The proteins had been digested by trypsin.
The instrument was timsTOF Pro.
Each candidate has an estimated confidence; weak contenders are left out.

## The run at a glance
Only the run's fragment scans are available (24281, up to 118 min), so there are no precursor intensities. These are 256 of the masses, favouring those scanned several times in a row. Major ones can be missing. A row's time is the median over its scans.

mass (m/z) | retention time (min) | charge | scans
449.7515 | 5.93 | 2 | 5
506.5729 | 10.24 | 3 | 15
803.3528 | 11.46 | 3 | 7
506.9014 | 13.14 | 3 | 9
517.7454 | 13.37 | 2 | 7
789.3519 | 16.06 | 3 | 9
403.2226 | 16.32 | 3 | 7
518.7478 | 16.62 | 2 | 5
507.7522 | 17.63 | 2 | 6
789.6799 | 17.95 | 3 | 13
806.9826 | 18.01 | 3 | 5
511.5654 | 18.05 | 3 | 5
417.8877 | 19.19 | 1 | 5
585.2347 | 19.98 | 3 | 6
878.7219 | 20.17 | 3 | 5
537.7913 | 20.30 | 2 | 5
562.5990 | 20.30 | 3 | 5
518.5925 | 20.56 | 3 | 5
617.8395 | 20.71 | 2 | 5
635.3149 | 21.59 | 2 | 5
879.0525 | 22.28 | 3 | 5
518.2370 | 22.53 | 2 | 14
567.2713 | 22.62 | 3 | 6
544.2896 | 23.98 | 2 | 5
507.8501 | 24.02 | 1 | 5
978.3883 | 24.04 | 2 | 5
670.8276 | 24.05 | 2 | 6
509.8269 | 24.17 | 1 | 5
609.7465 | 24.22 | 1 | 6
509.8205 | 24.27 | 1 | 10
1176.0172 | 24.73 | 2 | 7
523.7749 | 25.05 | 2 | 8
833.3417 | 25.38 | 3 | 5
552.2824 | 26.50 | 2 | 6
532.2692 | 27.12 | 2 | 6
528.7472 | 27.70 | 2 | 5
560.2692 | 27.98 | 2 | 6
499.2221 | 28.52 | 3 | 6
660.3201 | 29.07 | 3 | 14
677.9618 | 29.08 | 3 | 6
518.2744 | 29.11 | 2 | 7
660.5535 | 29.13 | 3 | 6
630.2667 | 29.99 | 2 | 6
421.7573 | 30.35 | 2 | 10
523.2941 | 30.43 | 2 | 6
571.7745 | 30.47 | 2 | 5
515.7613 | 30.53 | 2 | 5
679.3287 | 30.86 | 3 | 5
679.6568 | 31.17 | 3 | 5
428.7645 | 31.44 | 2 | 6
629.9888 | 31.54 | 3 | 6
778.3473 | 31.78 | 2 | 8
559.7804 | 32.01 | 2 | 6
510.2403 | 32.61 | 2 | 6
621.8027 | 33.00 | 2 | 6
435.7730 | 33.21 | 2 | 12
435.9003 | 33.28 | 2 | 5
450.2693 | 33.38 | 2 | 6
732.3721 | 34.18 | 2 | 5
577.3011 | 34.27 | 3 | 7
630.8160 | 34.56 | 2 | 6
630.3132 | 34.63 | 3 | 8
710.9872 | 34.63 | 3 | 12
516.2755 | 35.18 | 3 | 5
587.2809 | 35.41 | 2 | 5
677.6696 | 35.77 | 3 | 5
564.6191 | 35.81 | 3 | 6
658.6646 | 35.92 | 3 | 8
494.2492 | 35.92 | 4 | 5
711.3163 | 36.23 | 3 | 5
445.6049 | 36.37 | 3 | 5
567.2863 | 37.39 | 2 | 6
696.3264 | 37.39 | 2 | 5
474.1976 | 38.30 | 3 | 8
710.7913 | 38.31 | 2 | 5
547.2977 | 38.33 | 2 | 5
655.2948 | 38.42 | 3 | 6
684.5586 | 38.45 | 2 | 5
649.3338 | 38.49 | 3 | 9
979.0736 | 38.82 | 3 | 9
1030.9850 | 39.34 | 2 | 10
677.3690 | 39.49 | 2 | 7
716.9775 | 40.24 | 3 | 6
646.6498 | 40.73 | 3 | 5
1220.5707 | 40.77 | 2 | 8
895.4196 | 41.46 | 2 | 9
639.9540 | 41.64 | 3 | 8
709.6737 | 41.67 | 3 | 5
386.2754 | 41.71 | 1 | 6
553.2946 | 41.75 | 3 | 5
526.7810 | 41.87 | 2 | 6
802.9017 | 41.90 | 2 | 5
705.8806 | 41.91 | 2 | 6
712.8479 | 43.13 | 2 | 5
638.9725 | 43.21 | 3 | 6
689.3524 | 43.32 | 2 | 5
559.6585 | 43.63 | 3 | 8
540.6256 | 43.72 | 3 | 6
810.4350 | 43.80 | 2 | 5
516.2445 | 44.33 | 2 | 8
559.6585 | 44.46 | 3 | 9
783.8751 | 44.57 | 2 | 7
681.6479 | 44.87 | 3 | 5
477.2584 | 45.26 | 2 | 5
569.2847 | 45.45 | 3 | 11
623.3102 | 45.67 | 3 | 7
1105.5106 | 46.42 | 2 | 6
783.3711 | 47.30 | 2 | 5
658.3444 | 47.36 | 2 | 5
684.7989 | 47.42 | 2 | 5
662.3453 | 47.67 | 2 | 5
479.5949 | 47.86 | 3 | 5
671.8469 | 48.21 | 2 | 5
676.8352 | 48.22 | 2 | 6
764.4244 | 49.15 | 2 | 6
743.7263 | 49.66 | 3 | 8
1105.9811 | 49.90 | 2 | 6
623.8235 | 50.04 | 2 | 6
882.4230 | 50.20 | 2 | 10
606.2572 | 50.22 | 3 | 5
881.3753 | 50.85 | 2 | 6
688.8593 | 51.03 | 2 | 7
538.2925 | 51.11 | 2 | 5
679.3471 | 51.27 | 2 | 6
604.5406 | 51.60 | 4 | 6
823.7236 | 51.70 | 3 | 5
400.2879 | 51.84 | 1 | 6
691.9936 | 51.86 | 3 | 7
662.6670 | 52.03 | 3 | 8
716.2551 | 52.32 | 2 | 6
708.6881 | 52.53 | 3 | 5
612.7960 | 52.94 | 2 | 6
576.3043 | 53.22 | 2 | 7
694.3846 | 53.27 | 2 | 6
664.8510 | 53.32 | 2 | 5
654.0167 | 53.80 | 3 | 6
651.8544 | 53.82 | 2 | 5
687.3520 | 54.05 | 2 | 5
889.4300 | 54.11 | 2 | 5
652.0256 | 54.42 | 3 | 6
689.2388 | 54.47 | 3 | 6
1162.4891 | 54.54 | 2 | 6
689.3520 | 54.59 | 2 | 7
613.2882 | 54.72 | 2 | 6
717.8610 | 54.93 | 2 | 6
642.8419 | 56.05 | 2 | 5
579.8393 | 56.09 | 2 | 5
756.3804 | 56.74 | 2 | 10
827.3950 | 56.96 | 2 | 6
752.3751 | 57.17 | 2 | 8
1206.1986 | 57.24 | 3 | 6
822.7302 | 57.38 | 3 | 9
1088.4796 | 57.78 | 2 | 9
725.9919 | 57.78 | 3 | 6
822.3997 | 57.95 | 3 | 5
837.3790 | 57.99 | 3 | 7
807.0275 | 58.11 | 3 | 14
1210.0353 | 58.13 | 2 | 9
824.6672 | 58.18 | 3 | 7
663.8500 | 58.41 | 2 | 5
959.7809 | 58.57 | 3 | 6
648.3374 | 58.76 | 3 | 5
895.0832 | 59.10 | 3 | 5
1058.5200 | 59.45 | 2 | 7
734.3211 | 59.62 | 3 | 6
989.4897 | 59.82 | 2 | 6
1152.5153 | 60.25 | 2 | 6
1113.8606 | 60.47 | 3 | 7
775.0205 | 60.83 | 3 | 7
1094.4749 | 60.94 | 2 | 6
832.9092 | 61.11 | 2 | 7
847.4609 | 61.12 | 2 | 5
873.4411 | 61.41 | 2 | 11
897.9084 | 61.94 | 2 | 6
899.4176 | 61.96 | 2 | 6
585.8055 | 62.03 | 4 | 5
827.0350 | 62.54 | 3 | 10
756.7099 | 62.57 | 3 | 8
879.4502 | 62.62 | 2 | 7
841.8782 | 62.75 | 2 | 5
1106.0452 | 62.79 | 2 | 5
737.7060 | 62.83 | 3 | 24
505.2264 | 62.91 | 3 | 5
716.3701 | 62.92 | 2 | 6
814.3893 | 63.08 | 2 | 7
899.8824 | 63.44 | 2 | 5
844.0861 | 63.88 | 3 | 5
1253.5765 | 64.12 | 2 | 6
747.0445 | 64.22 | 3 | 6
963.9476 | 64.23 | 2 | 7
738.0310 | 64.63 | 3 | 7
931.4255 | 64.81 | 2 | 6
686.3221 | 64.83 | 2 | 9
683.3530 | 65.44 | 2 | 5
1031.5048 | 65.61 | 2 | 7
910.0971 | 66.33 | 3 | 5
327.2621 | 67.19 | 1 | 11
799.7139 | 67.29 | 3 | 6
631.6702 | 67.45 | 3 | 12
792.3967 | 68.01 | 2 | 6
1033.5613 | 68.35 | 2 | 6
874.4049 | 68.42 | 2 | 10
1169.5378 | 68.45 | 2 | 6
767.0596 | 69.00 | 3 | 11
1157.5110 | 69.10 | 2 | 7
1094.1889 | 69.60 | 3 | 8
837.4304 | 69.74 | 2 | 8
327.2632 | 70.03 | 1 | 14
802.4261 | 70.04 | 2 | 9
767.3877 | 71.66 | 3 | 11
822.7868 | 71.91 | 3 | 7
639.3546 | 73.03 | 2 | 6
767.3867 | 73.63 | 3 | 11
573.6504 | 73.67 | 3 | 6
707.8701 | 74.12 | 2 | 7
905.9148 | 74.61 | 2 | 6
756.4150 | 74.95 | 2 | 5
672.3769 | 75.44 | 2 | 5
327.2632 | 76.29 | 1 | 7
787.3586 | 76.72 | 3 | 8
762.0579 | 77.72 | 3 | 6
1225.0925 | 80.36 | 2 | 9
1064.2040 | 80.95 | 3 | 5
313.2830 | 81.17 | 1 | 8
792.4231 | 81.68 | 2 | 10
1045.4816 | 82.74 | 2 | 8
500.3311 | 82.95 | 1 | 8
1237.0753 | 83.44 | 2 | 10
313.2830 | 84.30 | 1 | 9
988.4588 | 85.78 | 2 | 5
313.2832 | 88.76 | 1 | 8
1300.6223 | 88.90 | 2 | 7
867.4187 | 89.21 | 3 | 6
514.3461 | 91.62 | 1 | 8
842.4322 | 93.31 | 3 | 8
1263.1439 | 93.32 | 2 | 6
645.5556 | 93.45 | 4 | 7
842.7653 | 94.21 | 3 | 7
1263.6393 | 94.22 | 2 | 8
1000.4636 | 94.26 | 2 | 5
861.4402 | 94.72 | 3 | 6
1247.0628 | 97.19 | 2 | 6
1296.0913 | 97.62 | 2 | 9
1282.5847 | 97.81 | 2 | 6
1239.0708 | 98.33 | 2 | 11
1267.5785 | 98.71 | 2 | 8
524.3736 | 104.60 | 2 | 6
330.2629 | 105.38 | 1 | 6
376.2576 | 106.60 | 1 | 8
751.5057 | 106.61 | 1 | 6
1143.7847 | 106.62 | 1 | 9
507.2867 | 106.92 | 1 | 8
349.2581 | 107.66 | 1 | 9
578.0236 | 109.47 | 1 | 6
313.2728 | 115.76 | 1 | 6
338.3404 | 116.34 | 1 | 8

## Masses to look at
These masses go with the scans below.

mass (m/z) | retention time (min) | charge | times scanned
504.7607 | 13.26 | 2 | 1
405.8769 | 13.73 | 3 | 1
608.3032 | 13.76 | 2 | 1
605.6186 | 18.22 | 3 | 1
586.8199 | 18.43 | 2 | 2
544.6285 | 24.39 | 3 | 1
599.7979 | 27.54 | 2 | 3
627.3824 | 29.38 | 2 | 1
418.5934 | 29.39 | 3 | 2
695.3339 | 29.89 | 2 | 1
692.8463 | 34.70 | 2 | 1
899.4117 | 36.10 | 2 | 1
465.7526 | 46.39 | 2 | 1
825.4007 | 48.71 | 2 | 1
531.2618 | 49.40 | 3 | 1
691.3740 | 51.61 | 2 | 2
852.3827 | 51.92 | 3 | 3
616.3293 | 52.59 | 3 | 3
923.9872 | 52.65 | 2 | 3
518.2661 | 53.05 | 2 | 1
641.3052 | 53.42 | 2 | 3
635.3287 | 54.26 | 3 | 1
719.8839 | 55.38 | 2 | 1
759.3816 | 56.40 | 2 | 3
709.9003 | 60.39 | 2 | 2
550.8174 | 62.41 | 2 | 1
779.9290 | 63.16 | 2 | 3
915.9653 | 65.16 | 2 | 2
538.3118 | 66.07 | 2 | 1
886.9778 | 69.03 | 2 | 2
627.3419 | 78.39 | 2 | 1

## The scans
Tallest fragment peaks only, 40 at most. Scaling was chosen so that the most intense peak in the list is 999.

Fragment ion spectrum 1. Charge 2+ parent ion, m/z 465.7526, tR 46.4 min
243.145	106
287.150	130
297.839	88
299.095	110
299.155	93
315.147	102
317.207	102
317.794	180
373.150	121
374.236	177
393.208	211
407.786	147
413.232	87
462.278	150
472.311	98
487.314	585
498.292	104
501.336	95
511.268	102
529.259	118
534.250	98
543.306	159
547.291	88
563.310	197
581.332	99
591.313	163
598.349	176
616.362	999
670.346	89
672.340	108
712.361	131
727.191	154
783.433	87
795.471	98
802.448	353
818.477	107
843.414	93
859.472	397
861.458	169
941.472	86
Fragment ions: 374.236 y3; 616.362 y5; 802.448 y6; 859.472 y7; 315.147 b3; 670.346 b6; 243.145 y2-H2O; 598.349 y5-H2O; 393.208 y6-NH3^2; 287.150 a3; 373.150 internal GWE
Hits:
* AGWELLNK [99%]

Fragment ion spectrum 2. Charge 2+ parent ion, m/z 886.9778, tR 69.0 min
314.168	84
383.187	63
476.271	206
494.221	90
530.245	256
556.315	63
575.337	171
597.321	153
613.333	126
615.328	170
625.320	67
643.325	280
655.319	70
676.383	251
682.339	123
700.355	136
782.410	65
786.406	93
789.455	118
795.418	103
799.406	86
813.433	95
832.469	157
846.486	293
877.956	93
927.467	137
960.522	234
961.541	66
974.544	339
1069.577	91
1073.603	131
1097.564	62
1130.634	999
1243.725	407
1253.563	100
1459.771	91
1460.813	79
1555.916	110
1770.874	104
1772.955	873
Fragment ions: 476.271 y4; 575.337 y5; 676.383 y6; 789.455 y7; 846.486 y8; 974.544 y9; 1073.603 y10; 1130.634 y11; 1243.725 y12; 1459.771 y14; 314.168 b3; 530.245 b5; 643.325 b6; 700.355 b7; 799.406 b8; 927.467 b9; 1097.564 b11; 383.187 b4-H2O; 625.320 b6-H2O; 682.339 b7-H2O; 615.328 a6; 1069.577 a11; 1772.955 parent
Hits:
* EALSEIGVQGITVTEVK [60%]
* EALSEIGIQGVTVTEVK [30%]

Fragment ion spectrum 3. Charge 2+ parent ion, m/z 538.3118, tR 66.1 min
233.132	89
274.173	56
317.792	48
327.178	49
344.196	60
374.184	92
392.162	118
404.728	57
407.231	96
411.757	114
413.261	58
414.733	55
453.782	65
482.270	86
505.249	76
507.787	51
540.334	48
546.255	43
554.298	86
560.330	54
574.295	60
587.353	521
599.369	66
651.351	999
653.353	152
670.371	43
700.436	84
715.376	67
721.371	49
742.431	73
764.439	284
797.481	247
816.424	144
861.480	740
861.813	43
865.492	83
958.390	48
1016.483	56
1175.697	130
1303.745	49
Fragment ions: 407.231 y3; 554.298 y4; 651.351 y5; 764.439 y6; 861.480 y7; 816.424 b7; 587.353 y5-CH4SO; 700.436 y6-CH4SO; 392.162 internal PFM[+15.9949]; 505.249 internal LPFM[+15.9949]
Hits:
* LTPLPFM[+15.9949]IK [99%]

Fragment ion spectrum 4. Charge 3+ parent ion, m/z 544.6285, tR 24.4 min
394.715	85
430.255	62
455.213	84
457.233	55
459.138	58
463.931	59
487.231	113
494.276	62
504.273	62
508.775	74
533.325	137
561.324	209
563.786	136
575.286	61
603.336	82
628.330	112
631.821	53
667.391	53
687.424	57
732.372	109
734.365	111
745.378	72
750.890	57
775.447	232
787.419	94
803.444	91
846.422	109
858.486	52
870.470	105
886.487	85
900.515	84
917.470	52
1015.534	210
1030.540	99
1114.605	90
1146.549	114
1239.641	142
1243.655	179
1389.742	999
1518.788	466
Fragment ions: 504.273 y4; 603.336 y5; 732.372 y6; 1389.742 y12; 1518.788 y13; 803.444 b7; 900.515 b8; 487.231 y4-NH3; 750.890 y13-H2O^2; 1239.641 b11-H2O; 455.213 internal PEVE; 561.324 internal PVRAH
Hits:
* IEPVRAHPEVEVEK [90%]

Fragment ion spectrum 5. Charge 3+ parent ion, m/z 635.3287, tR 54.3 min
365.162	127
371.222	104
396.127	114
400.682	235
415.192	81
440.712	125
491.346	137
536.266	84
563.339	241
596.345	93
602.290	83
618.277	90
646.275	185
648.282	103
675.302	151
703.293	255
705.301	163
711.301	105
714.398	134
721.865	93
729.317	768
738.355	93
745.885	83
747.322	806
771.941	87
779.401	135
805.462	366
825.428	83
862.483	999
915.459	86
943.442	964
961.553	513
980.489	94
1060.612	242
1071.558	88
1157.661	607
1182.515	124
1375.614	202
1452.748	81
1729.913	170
Fragment ions: 563.339 y5; 805.462 y7; 862.483 y8; 961.553 y9; 1060.612 y10; 1157.661 y11; 646.275 b5; 747.322 b6; 943.442 b8; 729.317 b6-H2O; 365.162 b6-H2O^2; 618.277 a5
Hits:
* [+57.0215]-DRESTTPVVGEITLTTK [65%]
* something else [35%]

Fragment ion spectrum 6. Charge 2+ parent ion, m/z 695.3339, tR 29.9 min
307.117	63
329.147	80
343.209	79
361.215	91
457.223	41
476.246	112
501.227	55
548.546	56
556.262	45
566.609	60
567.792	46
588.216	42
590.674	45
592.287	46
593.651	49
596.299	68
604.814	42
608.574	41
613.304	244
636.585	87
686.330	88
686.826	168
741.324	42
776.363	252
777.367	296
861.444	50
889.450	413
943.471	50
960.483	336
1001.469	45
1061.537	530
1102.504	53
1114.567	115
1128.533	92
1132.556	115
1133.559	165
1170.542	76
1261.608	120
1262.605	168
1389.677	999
Fragment ions: 361.215 y3; 476.246 y4; 613.304 y5; 776.363 y6; 889.450 y7; 960.483 y8; 1061.537 y9; 1132.556 y10; 1261.608 y11; 329.147 b4; 501.227 b6; 777.367 b8; 1128.533 b11; 343.209 y3-H2O; 943.471 y8-NH3; 1114.567 y10-H2O; 596.299 b7-H2O; 686.330 parent-H2O^2; 686.826 parent-NH3^2; 1262.605 y11 iso1
Hits:
* GAEATALYHDVSR [99%]

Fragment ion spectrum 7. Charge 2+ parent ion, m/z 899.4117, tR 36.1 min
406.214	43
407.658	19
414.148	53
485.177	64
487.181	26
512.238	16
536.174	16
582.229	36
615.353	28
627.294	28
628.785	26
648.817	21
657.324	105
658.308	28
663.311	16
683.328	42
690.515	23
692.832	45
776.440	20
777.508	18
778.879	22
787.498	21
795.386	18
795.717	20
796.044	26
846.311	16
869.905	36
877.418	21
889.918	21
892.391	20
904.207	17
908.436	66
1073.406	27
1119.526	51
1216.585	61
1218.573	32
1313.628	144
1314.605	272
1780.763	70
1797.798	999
Fragment ions: 683.328 y5; 908.436 y7; 1119.526 y9; 1216.585 y10; 1313.628 y11; 657.324 y11^2; 692.832 y12^2; 414.148 b4; 485.177 b5; 582.229 b6; 648.817 y11-NH3^2; 1797.798 parent
Hits:
* C[+57.0215]VGN[-17.0265]APPPNPQGC[+57.0215]YRK [40%]
* something else [60%]

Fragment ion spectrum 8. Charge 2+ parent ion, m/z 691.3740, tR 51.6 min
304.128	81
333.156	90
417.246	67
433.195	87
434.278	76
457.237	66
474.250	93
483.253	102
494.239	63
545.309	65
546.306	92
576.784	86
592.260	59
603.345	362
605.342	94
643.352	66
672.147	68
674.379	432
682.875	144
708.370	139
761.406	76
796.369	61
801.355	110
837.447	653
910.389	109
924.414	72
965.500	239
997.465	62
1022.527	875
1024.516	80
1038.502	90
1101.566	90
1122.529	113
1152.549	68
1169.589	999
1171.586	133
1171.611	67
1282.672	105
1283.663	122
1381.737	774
Fragment ions: 603.345 y6; 674.379 y7; 837.447 y8; 965.500 y9; 483.253 y9^2; 1022.527 y10; 1169.589 y11; 1282.672 y12; 417.246 b4; 545.309 b5; 708.370 b6; 474.250 y9-H2O^2; 1152.549 y11-NH3; 576.784 y11-NH3^2; 761.406 b7-H2O; 1381.737 parent; 333.156 internal FGQ
Hits:
* VLFGQYAGSNVVK [99%]

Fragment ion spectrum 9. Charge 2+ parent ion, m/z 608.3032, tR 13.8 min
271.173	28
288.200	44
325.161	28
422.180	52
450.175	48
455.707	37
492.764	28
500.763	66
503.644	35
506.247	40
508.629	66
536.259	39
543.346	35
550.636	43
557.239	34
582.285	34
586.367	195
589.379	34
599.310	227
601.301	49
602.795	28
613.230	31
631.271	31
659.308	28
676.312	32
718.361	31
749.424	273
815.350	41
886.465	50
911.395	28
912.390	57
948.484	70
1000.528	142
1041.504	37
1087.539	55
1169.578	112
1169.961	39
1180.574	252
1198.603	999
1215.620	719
Fragment ions: 288.200 y2; 586.367 y5; 749.424 y6; 1000.528 y8; 500.763 y8^2; 1087.539 y9; 815.350 b7; 1041.504 b9; 271.173 y2-NH3; 450.175 b4-NH3; 613.230 b5-NH3; 911.395 b8-NH3; 455.707 b8-H2O^2; 599.310 parent-H2O^2; 1215.620 parent
Hits:
* QSNHYGQIIR [90%]

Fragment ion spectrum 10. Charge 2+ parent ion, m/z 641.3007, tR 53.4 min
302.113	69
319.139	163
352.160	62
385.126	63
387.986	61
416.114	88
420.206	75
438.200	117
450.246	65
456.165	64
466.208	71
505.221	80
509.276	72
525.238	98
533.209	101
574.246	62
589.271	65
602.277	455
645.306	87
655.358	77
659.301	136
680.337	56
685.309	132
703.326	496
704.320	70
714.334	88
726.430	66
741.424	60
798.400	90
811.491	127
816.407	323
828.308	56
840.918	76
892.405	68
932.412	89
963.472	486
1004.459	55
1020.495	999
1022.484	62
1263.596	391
Fragment ions: 505.221 y5; 602.277 y6; 703.326 y7; 352.160 y7^2; 816.407 y8; 963.472 y9; 1020.495 y10; 319.139 b3; 466.208 b4; 680.337 b6; 685.309 y7-H2O; 798.400 y8-H2O
Hits:
* [+57.0215]-GFGFITPEDGGK [70%]
* something else [30%]

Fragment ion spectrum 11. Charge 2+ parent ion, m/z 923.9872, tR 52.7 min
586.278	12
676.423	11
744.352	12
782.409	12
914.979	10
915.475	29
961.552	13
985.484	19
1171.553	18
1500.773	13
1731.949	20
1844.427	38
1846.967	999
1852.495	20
Fragment ions: 676.423 y6; 961.552 y9; 1731.949 y16; 985.484 b9; 1171.553 b11; 586.278 b11^2; 914.979 parent-H2O^2; 915.475 parent-NH3^2; 1846.967 parent
Hits:
* DRESTTPVVGEITLTTK [90%]

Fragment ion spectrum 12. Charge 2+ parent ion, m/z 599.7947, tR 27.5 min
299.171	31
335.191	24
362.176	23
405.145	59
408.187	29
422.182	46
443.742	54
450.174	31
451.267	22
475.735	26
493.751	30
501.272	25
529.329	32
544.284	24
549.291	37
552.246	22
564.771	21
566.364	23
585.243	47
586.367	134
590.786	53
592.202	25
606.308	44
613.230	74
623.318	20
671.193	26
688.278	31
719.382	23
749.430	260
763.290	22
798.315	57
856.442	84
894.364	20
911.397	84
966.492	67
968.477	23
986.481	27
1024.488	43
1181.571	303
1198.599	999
Relative to scan 9, this peptide measures about 17.02 Da lighter. The peaks in common include that scan's y5 and y6. Moved by the same mass: that scan's b7 to 798.315, b9 to 1024.488.
Fragment ions: 586.367 y5; 749.430 y6; 443.742 y7^2; 544.284 y9^2; 450.174 b4; 613.230 b5; 798.315 b7; 911.397 b8; 1024.488 b9; 894.364 b8-NH3; 585.243 a5; 1198.599 parent; 299.171 internal GQI
Hits:
* [-17.0265]-QSNHYGQIIR [99%]

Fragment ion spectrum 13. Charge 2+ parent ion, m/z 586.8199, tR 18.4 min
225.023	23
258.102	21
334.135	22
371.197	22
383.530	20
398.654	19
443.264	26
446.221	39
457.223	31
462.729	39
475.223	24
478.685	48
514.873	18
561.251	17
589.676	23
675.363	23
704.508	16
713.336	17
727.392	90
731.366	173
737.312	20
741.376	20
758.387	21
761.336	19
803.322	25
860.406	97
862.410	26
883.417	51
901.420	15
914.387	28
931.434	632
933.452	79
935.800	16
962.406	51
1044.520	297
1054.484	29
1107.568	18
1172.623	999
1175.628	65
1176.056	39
Fragment ions: 561.251 y5; 731.366 y7; 860.406 y8; 931.434 y9; 1044.520 y10; 727.392 b7; 457.223 y9-H2O^2; 1172.623 parent
Hits:
* KIAEGLDAAER [99%]

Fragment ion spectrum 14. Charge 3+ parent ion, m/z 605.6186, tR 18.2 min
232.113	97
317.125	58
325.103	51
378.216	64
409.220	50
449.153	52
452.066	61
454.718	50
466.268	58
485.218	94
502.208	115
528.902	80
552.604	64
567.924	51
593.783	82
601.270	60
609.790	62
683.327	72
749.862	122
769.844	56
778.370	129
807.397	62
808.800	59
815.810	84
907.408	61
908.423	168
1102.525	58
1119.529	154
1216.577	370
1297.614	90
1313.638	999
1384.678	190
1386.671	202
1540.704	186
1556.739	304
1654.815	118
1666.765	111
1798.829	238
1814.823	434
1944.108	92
Fragment ions: 466.268 y3; 683.327 y5; 908.423 y7; 454.718 y7^2; 1119.529 y9; 1216.577 y10; 1313.638 y11; 1384.678 y12; 749.862 y13^2; 778.370 y14^2; 1654.815 y15; 317.125 b3; 502.208 b5; 907.408 b9; 1102.525 y9-NH3; 769.844 y14-NH3^2; 232.113 a2; 1814.823 parent
Hits:
* C[+57.0215]VGNAPPPNPQGC[+57.0215]YRK [99%]

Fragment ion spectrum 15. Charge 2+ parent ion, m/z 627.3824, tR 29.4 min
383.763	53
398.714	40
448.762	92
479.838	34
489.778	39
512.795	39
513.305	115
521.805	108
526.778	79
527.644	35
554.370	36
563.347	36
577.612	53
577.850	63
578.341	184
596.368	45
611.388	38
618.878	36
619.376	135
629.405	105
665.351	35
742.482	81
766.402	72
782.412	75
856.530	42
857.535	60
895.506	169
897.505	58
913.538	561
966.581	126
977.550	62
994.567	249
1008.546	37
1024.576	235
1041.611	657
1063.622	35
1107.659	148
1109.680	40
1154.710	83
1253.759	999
Fragment ions: 629.405 y6; 742.482 y7; 856.530 y8; 1041.611 y10; 577.850 y11^2; 895.506 b9; 994.567 b10; 1107.659 b11; 448.762 y9-NH3^2; 1024.576 y10-NH3; 512.795 y10-NH3^2; 665.351 b7-NH3; 977.550 b10-NH3; 966.581 a10; 1253.759 parent
Hits:
* VLQGNLGRGVIK [99%]

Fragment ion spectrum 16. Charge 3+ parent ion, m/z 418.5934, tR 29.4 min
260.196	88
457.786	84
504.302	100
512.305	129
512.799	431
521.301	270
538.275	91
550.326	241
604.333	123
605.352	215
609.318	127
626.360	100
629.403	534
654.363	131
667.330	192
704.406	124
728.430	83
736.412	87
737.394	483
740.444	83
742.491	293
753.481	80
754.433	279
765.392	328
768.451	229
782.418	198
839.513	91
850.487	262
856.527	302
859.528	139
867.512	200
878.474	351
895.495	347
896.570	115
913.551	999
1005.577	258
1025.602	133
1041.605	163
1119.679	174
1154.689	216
Same neutral mass as scan 15, in a different charge state and at about the same time. Recurring here: scan 15's b9, y6, y7, y8 and y10.
Fragment ions: 260.196 y2; 629.403 y6; 742.491 y7; 856.527 y8; 913.551 y9; 1041.605 y10; 521.301 y10^2; 1154.689 y11; 895.495 b9; 512.799 y10-NH3^2; 878.474 b9-NH3; 867.512 a9
Hits:
* VLQGNLGRGVIK [99%]

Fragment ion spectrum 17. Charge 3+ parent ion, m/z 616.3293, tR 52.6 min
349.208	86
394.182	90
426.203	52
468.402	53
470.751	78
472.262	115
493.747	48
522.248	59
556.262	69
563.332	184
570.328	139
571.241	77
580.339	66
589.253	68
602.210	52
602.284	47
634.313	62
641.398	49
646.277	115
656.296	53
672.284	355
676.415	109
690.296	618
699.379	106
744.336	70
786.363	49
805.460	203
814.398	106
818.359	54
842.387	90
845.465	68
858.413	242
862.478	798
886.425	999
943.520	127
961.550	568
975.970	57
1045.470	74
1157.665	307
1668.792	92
Fragment ions: 349.208 y3; 563.332 y5; 676.415 y6; 805.460 y7; 862.478 y8; 961.550 y9; 1157.665 y11; 589.253 b5; 690.296 b6; 394.182 b7^2; 886.425 b8; 845.465 y8-NH3; 943.520 y9-H2O; 570.328 y11-H2O^2; 571.241 b5-H2O; 672.284 b6-H2O; 634.313 b12-NH3^2
Hits:
* DRESTTPVVGEITLTTK [99%]

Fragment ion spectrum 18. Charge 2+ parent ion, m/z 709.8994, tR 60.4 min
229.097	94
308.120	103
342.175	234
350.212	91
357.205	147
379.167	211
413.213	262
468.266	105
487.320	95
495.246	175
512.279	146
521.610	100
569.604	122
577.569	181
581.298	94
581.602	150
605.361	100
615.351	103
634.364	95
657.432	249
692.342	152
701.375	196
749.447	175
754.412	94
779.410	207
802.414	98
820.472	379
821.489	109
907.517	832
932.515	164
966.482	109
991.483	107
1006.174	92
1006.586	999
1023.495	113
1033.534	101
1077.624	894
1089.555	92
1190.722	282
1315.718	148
Fragment ions: 487.320 y4; 657.432 y6; 907.517 y8; 1006.586 y9; 1077.624 y10; 1190.722 y11; 342.175 b3; 413.213 b4; 512.279 b5; 495.246 b5-NH3; 581.298 b6-H2O; 308.120 internal SYG
Hits:
* NNLAVSYGILVQK [99%]

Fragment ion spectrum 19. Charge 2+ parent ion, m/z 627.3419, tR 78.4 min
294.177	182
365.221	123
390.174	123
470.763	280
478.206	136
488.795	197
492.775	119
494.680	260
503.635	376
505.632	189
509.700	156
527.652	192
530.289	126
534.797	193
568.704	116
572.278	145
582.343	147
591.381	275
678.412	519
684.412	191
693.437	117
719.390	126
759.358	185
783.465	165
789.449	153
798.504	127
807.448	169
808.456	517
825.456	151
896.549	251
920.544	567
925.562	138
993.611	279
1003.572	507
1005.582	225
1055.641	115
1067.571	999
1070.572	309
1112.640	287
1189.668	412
Fragment ions: 294.177 y2; 365.221 y3; 591.381 y5; 678.412 y6; 807.448 y7; 920.544 y8; 1067.571 y9; 789.449 y7-H2O; 1003.572 y9-CH4SO
Hits:
* SVM[+15.9949]LESLLAFK [99%]

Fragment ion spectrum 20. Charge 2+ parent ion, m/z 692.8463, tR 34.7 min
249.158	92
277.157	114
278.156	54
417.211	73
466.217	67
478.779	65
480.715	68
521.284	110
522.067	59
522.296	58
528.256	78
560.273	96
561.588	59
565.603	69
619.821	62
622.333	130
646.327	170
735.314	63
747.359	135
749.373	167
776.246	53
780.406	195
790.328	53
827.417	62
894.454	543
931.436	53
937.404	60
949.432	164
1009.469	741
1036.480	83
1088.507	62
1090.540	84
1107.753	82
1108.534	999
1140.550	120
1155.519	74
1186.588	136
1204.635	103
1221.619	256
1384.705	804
Fragment ions: 521.284 y5; 622.333 y6; 780.406 y8; 894.454 y9; 1009.469 y10; 1108.534 y11; 1221.619 y12; 277.157 b2; 1090.540 y11-H2O; 249.158 a2
Hits:
* YLVDNSATSSSLK [99%]

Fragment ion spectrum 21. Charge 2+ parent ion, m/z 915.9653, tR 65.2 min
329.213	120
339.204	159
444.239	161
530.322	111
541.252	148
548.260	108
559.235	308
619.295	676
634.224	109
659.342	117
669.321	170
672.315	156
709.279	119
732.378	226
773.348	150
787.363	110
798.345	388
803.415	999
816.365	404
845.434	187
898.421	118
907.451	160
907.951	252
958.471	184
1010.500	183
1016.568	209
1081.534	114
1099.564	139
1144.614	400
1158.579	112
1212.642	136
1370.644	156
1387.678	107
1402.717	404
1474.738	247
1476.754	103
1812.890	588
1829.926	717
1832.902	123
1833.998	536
Fragment ions: 548.260 y5; 619.295 y6; 732.378 y7; 803.415 y8; 1144.614 y11; 1387.678 y13; 1474.738 y14; 444.239 b5; 816.365 b8; 1099.564 b11; 1212.642 b12; 1370.644 y13-NH3; 339.204 b4-H2O; 541.252 b6-H2O; 669.321 b7-H2O; 798.345 b8-H2O; 898.421 b9-NH3; 1010.500 b10-H2O; 1081.534 b11-H2O; 907.451 parent-NH3^2; 907.951 parent-NH3^2 iso1
Hits:
* AATISDQEVIALADQSAK [90%]

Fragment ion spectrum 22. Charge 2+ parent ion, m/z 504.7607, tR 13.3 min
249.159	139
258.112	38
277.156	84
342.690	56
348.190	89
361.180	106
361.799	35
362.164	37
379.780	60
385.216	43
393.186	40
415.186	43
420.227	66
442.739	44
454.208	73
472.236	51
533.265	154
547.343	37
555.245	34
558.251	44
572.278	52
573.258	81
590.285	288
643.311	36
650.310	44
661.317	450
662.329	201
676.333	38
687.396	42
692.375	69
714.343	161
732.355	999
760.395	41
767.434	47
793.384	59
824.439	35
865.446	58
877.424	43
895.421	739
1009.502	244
Fragment ions: 361.180 y3; 533.265 y5; 590.285 y6; 661.317 y7; 732.355 y8; 895.421 y9; 277.156 b2; 348.190 b3; 415.186 y4-NH3; 572.278 y6-H2O; 573.258 y6-NH3; 643.311 y7-H2O; 714.343 y8-H2O; 249.159 a2
Hits:
* LYAAGTAGER [99%]

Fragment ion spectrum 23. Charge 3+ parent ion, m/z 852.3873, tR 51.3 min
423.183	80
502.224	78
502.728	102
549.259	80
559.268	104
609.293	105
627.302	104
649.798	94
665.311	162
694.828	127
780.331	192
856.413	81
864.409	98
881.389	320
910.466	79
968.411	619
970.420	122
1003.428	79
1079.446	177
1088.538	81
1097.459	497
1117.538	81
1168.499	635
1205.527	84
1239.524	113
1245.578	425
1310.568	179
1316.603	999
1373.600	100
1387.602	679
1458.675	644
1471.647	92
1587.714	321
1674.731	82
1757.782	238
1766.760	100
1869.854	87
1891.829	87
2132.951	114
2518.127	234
Fragment ions: 423.183 y3; 665.311 y5; 780.331 y6; 881.389 y7; 968.411 y8; 1097.459 y9; 1168.499 y10; 1239.524 y11; 1310.568 y12; 856.413 b7; 1003.428 b8; 502.224 b8^2; 1245.578 b10; 1316.603 b11; 1458.675 b13; 1587.714 b14; 1674.731 b15; 2132.951 b19; 1079.446 y9-H2O; 970.420 y17-NH3^2; 649.798 b11-H2O^2; 1757.782 b16-H2O
Hits:
* AEELREQM[+15.9949]IEAAAESTDELM[+15.9949]EK [99%]

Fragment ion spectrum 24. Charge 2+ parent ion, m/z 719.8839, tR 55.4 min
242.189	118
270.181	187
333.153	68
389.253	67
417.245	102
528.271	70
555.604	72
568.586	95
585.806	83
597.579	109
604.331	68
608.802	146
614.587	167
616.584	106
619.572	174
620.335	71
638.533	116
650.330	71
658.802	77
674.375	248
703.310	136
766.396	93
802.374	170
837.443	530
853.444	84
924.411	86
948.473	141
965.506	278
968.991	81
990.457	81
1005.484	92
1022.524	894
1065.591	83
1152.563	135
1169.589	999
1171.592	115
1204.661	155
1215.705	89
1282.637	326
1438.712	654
Fragment ions: 674.375 y7; 837.443 y8; 965.506 y9; 1022.524 y10; 1169.589 y11; 270.181 b2; 417.245 b3; 948.473 y9-NH3; 1005.484 y10-NH3; 1152.563 y11-NH3; 242.189 a2; 389.253 a3; 333.153 internal FGQ
Hits:
* [+57.0215]-VLFGQYAGSNVVK [35%]
* something else [65%]

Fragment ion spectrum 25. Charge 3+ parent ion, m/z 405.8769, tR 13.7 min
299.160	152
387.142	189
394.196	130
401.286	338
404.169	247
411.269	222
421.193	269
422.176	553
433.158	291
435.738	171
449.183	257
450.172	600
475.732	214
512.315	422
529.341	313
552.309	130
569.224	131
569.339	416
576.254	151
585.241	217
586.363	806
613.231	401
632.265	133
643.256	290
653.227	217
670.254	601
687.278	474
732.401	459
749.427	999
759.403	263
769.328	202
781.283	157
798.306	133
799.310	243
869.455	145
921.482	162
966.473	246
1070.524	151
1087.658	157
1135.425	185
Fragment ions: 401.286 y3; 529.341 y4; 586.363 y5; 749.427 y6; 687.278 b6; 512.315 y4-NH3; 569.339 y5-NH3; 732.401 y6-NH3; 869.455 y7-NH3; 1070.524 y9-NH3; 449.183 b4-H2O; 450.172 b4-NH3; 613.231 b5-NH3; 670.254 b6-NH3; 798.306 b7-NH3
Hits:
* QSNHYGQIIR [90%]

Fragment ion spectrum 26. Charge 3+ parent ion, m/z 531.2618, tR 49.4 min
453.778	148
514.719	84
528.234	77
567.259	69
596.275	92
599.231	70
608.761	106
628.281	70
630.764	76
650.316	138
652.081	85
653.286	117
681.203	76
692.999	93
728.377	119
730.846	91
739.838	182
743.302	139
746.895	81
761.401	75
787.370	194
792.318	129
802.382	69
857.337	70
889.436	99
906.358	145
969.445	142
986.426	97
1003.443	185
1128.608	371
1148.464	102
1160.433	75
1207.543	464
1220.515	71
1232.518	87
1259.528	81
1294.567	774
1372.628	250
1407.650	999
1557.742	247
Fragment ions: 650.316 y5; 787.370 y6; 1003.443 y8; 1207.543 y10; 1294.567 y11; 1407.650 y12; 739.838 y13^2; 986.426 y8-NH3; 730.846 y13-H2O^2
Hits:
* LALSGFDTHFNQNK [90%]

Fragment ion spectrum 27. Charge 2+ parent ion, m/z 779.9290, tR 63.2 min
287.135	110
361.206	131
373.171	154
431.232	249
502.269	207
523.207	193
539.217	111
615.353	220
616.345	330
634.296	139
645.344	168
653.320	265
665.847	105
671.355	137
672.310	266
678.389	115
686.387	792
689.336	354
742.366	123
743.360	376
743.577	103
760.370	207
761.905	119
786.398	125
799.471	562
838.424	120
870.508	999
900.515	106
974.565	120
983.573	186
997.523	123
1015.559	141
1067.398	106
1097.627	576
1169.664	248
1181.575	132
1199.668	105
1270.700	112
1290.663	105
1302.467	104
Fragment ions: 431.232 y5; 502.269 y6; 615.353 y7; 686.387 y8; 799.471 y9; 870.508 y10; 1097.627 y12; 689.336 b7; 760.370 b8; 373.171 b4-H2O; 672.310 b7-NH3; 742.366 b8-H2O; 743.360 b8-NH3; 287.135 internal TAN
Hits:
* STTTANLALALAAGGAR [99%]

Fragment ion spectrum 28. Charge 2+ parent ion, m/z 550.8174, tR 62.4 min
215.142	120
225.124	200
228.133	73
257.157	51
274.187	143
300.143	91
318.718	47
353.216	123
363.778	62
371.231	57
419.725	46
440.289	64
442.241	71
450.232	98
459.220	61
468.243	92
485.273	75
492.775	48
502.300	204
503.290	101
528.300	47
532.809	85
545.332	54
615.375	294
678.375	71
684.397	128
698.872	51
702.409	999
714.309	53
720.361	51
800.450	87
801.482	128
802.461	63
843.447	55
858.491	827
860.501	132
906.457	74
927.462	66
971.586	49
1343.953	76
Fragment ions: 274.187 y2; 502.300 y4; 615.375 y5; 702.409 y6; 801.482 y7; 858.491 y8; 971.586 y9; 257.157 y2-NH3; 485.273 y4-NH3; 684.397 y6-H2O; 225.124 b2-H2O; 468.243 b5-H2O; 215.142 a2
Hits:
* ELGVSIIDVR [99%]

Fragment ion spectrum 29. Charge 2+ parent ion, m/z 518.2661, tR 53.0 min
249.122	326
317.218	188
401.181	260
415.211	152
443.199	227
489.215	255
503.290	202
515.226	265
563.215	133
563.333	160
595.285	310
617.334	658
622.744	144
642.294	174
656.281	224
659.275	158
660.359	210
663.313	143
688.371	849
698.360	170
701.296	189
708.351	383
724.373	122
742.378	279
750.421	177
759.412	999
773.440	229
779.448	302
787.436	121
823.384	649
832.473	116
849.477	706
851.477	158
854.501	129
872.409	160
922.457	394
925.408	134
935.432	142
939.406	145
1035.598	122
Fragment ions: 317.218 y3; 503.290 y4; 617.334 y5; 688.371 y6; 759.412 y7; 742.378 y7-NH3; 401.181 b4-H2O; 515.226 b5-H2O; 701.296 b6-H2O; 872.409 b8-NH3; 249.122 a2; 443.199 internal AANW
Hits:
* EFAANWLGK [95%]

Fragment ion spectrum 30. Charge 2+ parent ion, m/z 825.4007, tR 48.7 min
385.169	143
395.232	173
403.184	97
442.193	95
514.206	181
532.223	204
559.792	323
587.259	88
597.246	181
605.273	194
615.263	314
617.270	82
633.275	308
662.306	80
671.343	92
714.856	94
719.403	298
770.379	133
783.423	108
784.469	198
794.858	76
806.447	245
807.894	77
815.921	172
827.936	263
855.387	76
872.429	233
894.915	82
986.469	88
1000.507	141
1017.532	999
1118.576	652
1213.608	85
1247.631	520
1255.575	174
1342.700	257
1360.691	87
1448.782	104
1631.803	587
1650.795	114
Fragment ions: 395.232 y3; 719.403 y6; 806.447 y7; 1017.532 y9; 1118.576 y10; 559.792 y10^2; 1247.631 y11; 1360.691 y12; 403.184 b4; 532.223 b5; 633.275 b6; 1255.575 b12; 1000.507 y9-NH3; 1342.700 y12-H2O; 385.169 b4-H2O; 514.206 b5-H2O; 615.263 b6-H2O; 605.273 a6; 442.193 internal ETPN
Hits:
* DSSLETPNSPQVFTK [99%]

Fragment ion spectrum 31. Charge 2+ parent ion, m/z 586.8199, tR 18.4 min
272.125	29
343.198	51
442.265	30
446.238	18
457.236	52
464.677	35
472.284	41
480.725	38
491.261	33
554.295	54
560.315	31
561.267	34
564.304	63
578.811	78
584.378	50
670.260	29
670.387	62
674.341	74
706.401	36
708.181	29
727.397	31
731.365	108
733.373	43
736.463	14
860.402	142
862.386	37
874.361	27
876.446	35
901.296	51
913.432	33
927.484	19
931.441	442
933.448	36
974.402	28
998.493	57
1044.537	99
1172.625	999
Same precursor as scan 13 and at about the same time. Recurring here: that scan's b7, y7, y8, y9 and y10.
Fragment ions: 446.238 y4; 561.267 y5; 674.341 y6; 731.365 y7; 860.402 y8; 931.441 y9; 1044.537 y10; 442.265 b4; 727.397 b7; 272.125 y5-H2O^2; 913.432 y9-H2O; 1172.625 parent
Hits:
* KIAEGLDAAER [99%]

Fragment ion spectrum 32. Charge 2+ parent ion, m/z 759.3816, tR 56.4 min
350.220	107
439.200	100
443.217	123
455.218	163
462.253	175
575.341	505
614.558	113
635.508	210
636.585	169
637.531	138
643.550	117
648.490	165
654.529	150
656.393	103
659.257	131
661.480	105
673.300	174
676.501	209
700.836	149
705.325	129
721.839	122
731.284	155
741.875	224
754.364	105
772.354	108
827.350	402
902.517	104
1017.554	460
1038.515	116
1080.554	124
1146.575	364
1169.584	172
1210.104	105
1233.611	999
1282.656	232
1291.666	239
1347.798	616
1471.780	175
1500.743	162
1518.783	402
Fragment ions: 462.253 y4; 575.341 y5; 902.517 y8; 1017.554 y9; 1146.575 y10; 1233.611 y11; 731.284 b7; 656.393 y6-H2O; 827.350 b8-NH3; 1038.515 b10-H2O
Hits:
* GNISEDDLVLVSEK [99%]

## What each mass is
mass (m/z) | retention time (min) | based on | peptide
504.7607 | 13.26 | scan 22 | LYAAGTAGER
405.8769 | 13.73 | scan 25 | QSNHYGQIIR
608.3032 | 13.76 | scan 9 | QSNHYGQIIR
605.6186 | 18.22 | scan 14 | C[+57.0215]VGNAPPPNPQGC[+57.0215]YRK
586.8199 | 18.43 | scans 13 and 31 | KIAEGLDAAER
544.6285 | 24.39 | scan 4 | IEPVRAHPEVEVEK
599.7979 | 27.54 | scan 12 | [-17.0265]-QSNHYGQIIR
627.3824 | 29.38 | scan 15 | VLQGNLGRGVIK
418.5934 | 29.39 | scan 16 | VLQGNLGRGVIK
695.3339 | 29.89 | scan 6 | GAEATALYHDVSR
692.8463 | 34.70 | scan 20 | YLVDNSATSSSLK
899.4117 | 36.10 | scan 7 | C[+57.0215]VGN[-17.0265]APPPNPQGC[+57.0215]YRK (only a guess)
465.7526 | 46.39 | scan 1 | AGWELLNK
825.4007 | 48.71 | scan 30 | DSSLETPNSPQVFTK
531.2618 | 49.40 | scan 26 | LALSGFDTHFNQNK
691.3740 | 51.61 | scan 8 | VLFGQYAGSNVVK
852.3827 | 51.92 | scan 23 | AEELREQM[+15.9949]IEAAAESTDELM[+15.9949]EK
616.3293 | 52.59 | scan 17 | DRESTTPVVGEITLTTK
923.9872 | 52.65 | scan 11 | DRESTTPVVGEITLTTK
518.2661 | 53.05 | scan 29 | EFAANWLGK
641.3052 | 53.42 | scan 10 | [+57.0215]-GFGFITPEDGGK (uncertain)
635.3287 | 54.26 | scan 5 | [+57.0215]-DRESTTPVVGEITLTTK (uncertain)
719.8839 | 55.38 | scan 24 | [+57.0215]-VLFGQYAGSNVVK (only a guess)
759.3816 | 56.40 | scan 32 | GNISEDDLVLVSEK
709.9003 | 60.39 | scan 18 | NNLAVSYGILVQK
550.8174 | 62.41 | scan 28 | ELGVSIIDVR
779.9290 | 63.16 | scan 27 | STTTANLALALAAGGAR
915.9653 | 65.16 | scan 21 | AATISDQEVIALADQSAK
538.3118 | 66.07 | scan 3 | LTPLPFM[+15.9949]IK
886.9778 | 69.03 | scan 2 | EALSEIGVQGITVTEVK (uncertain)
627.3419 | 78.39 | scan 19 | SVM[+15.9949]LESLLAFK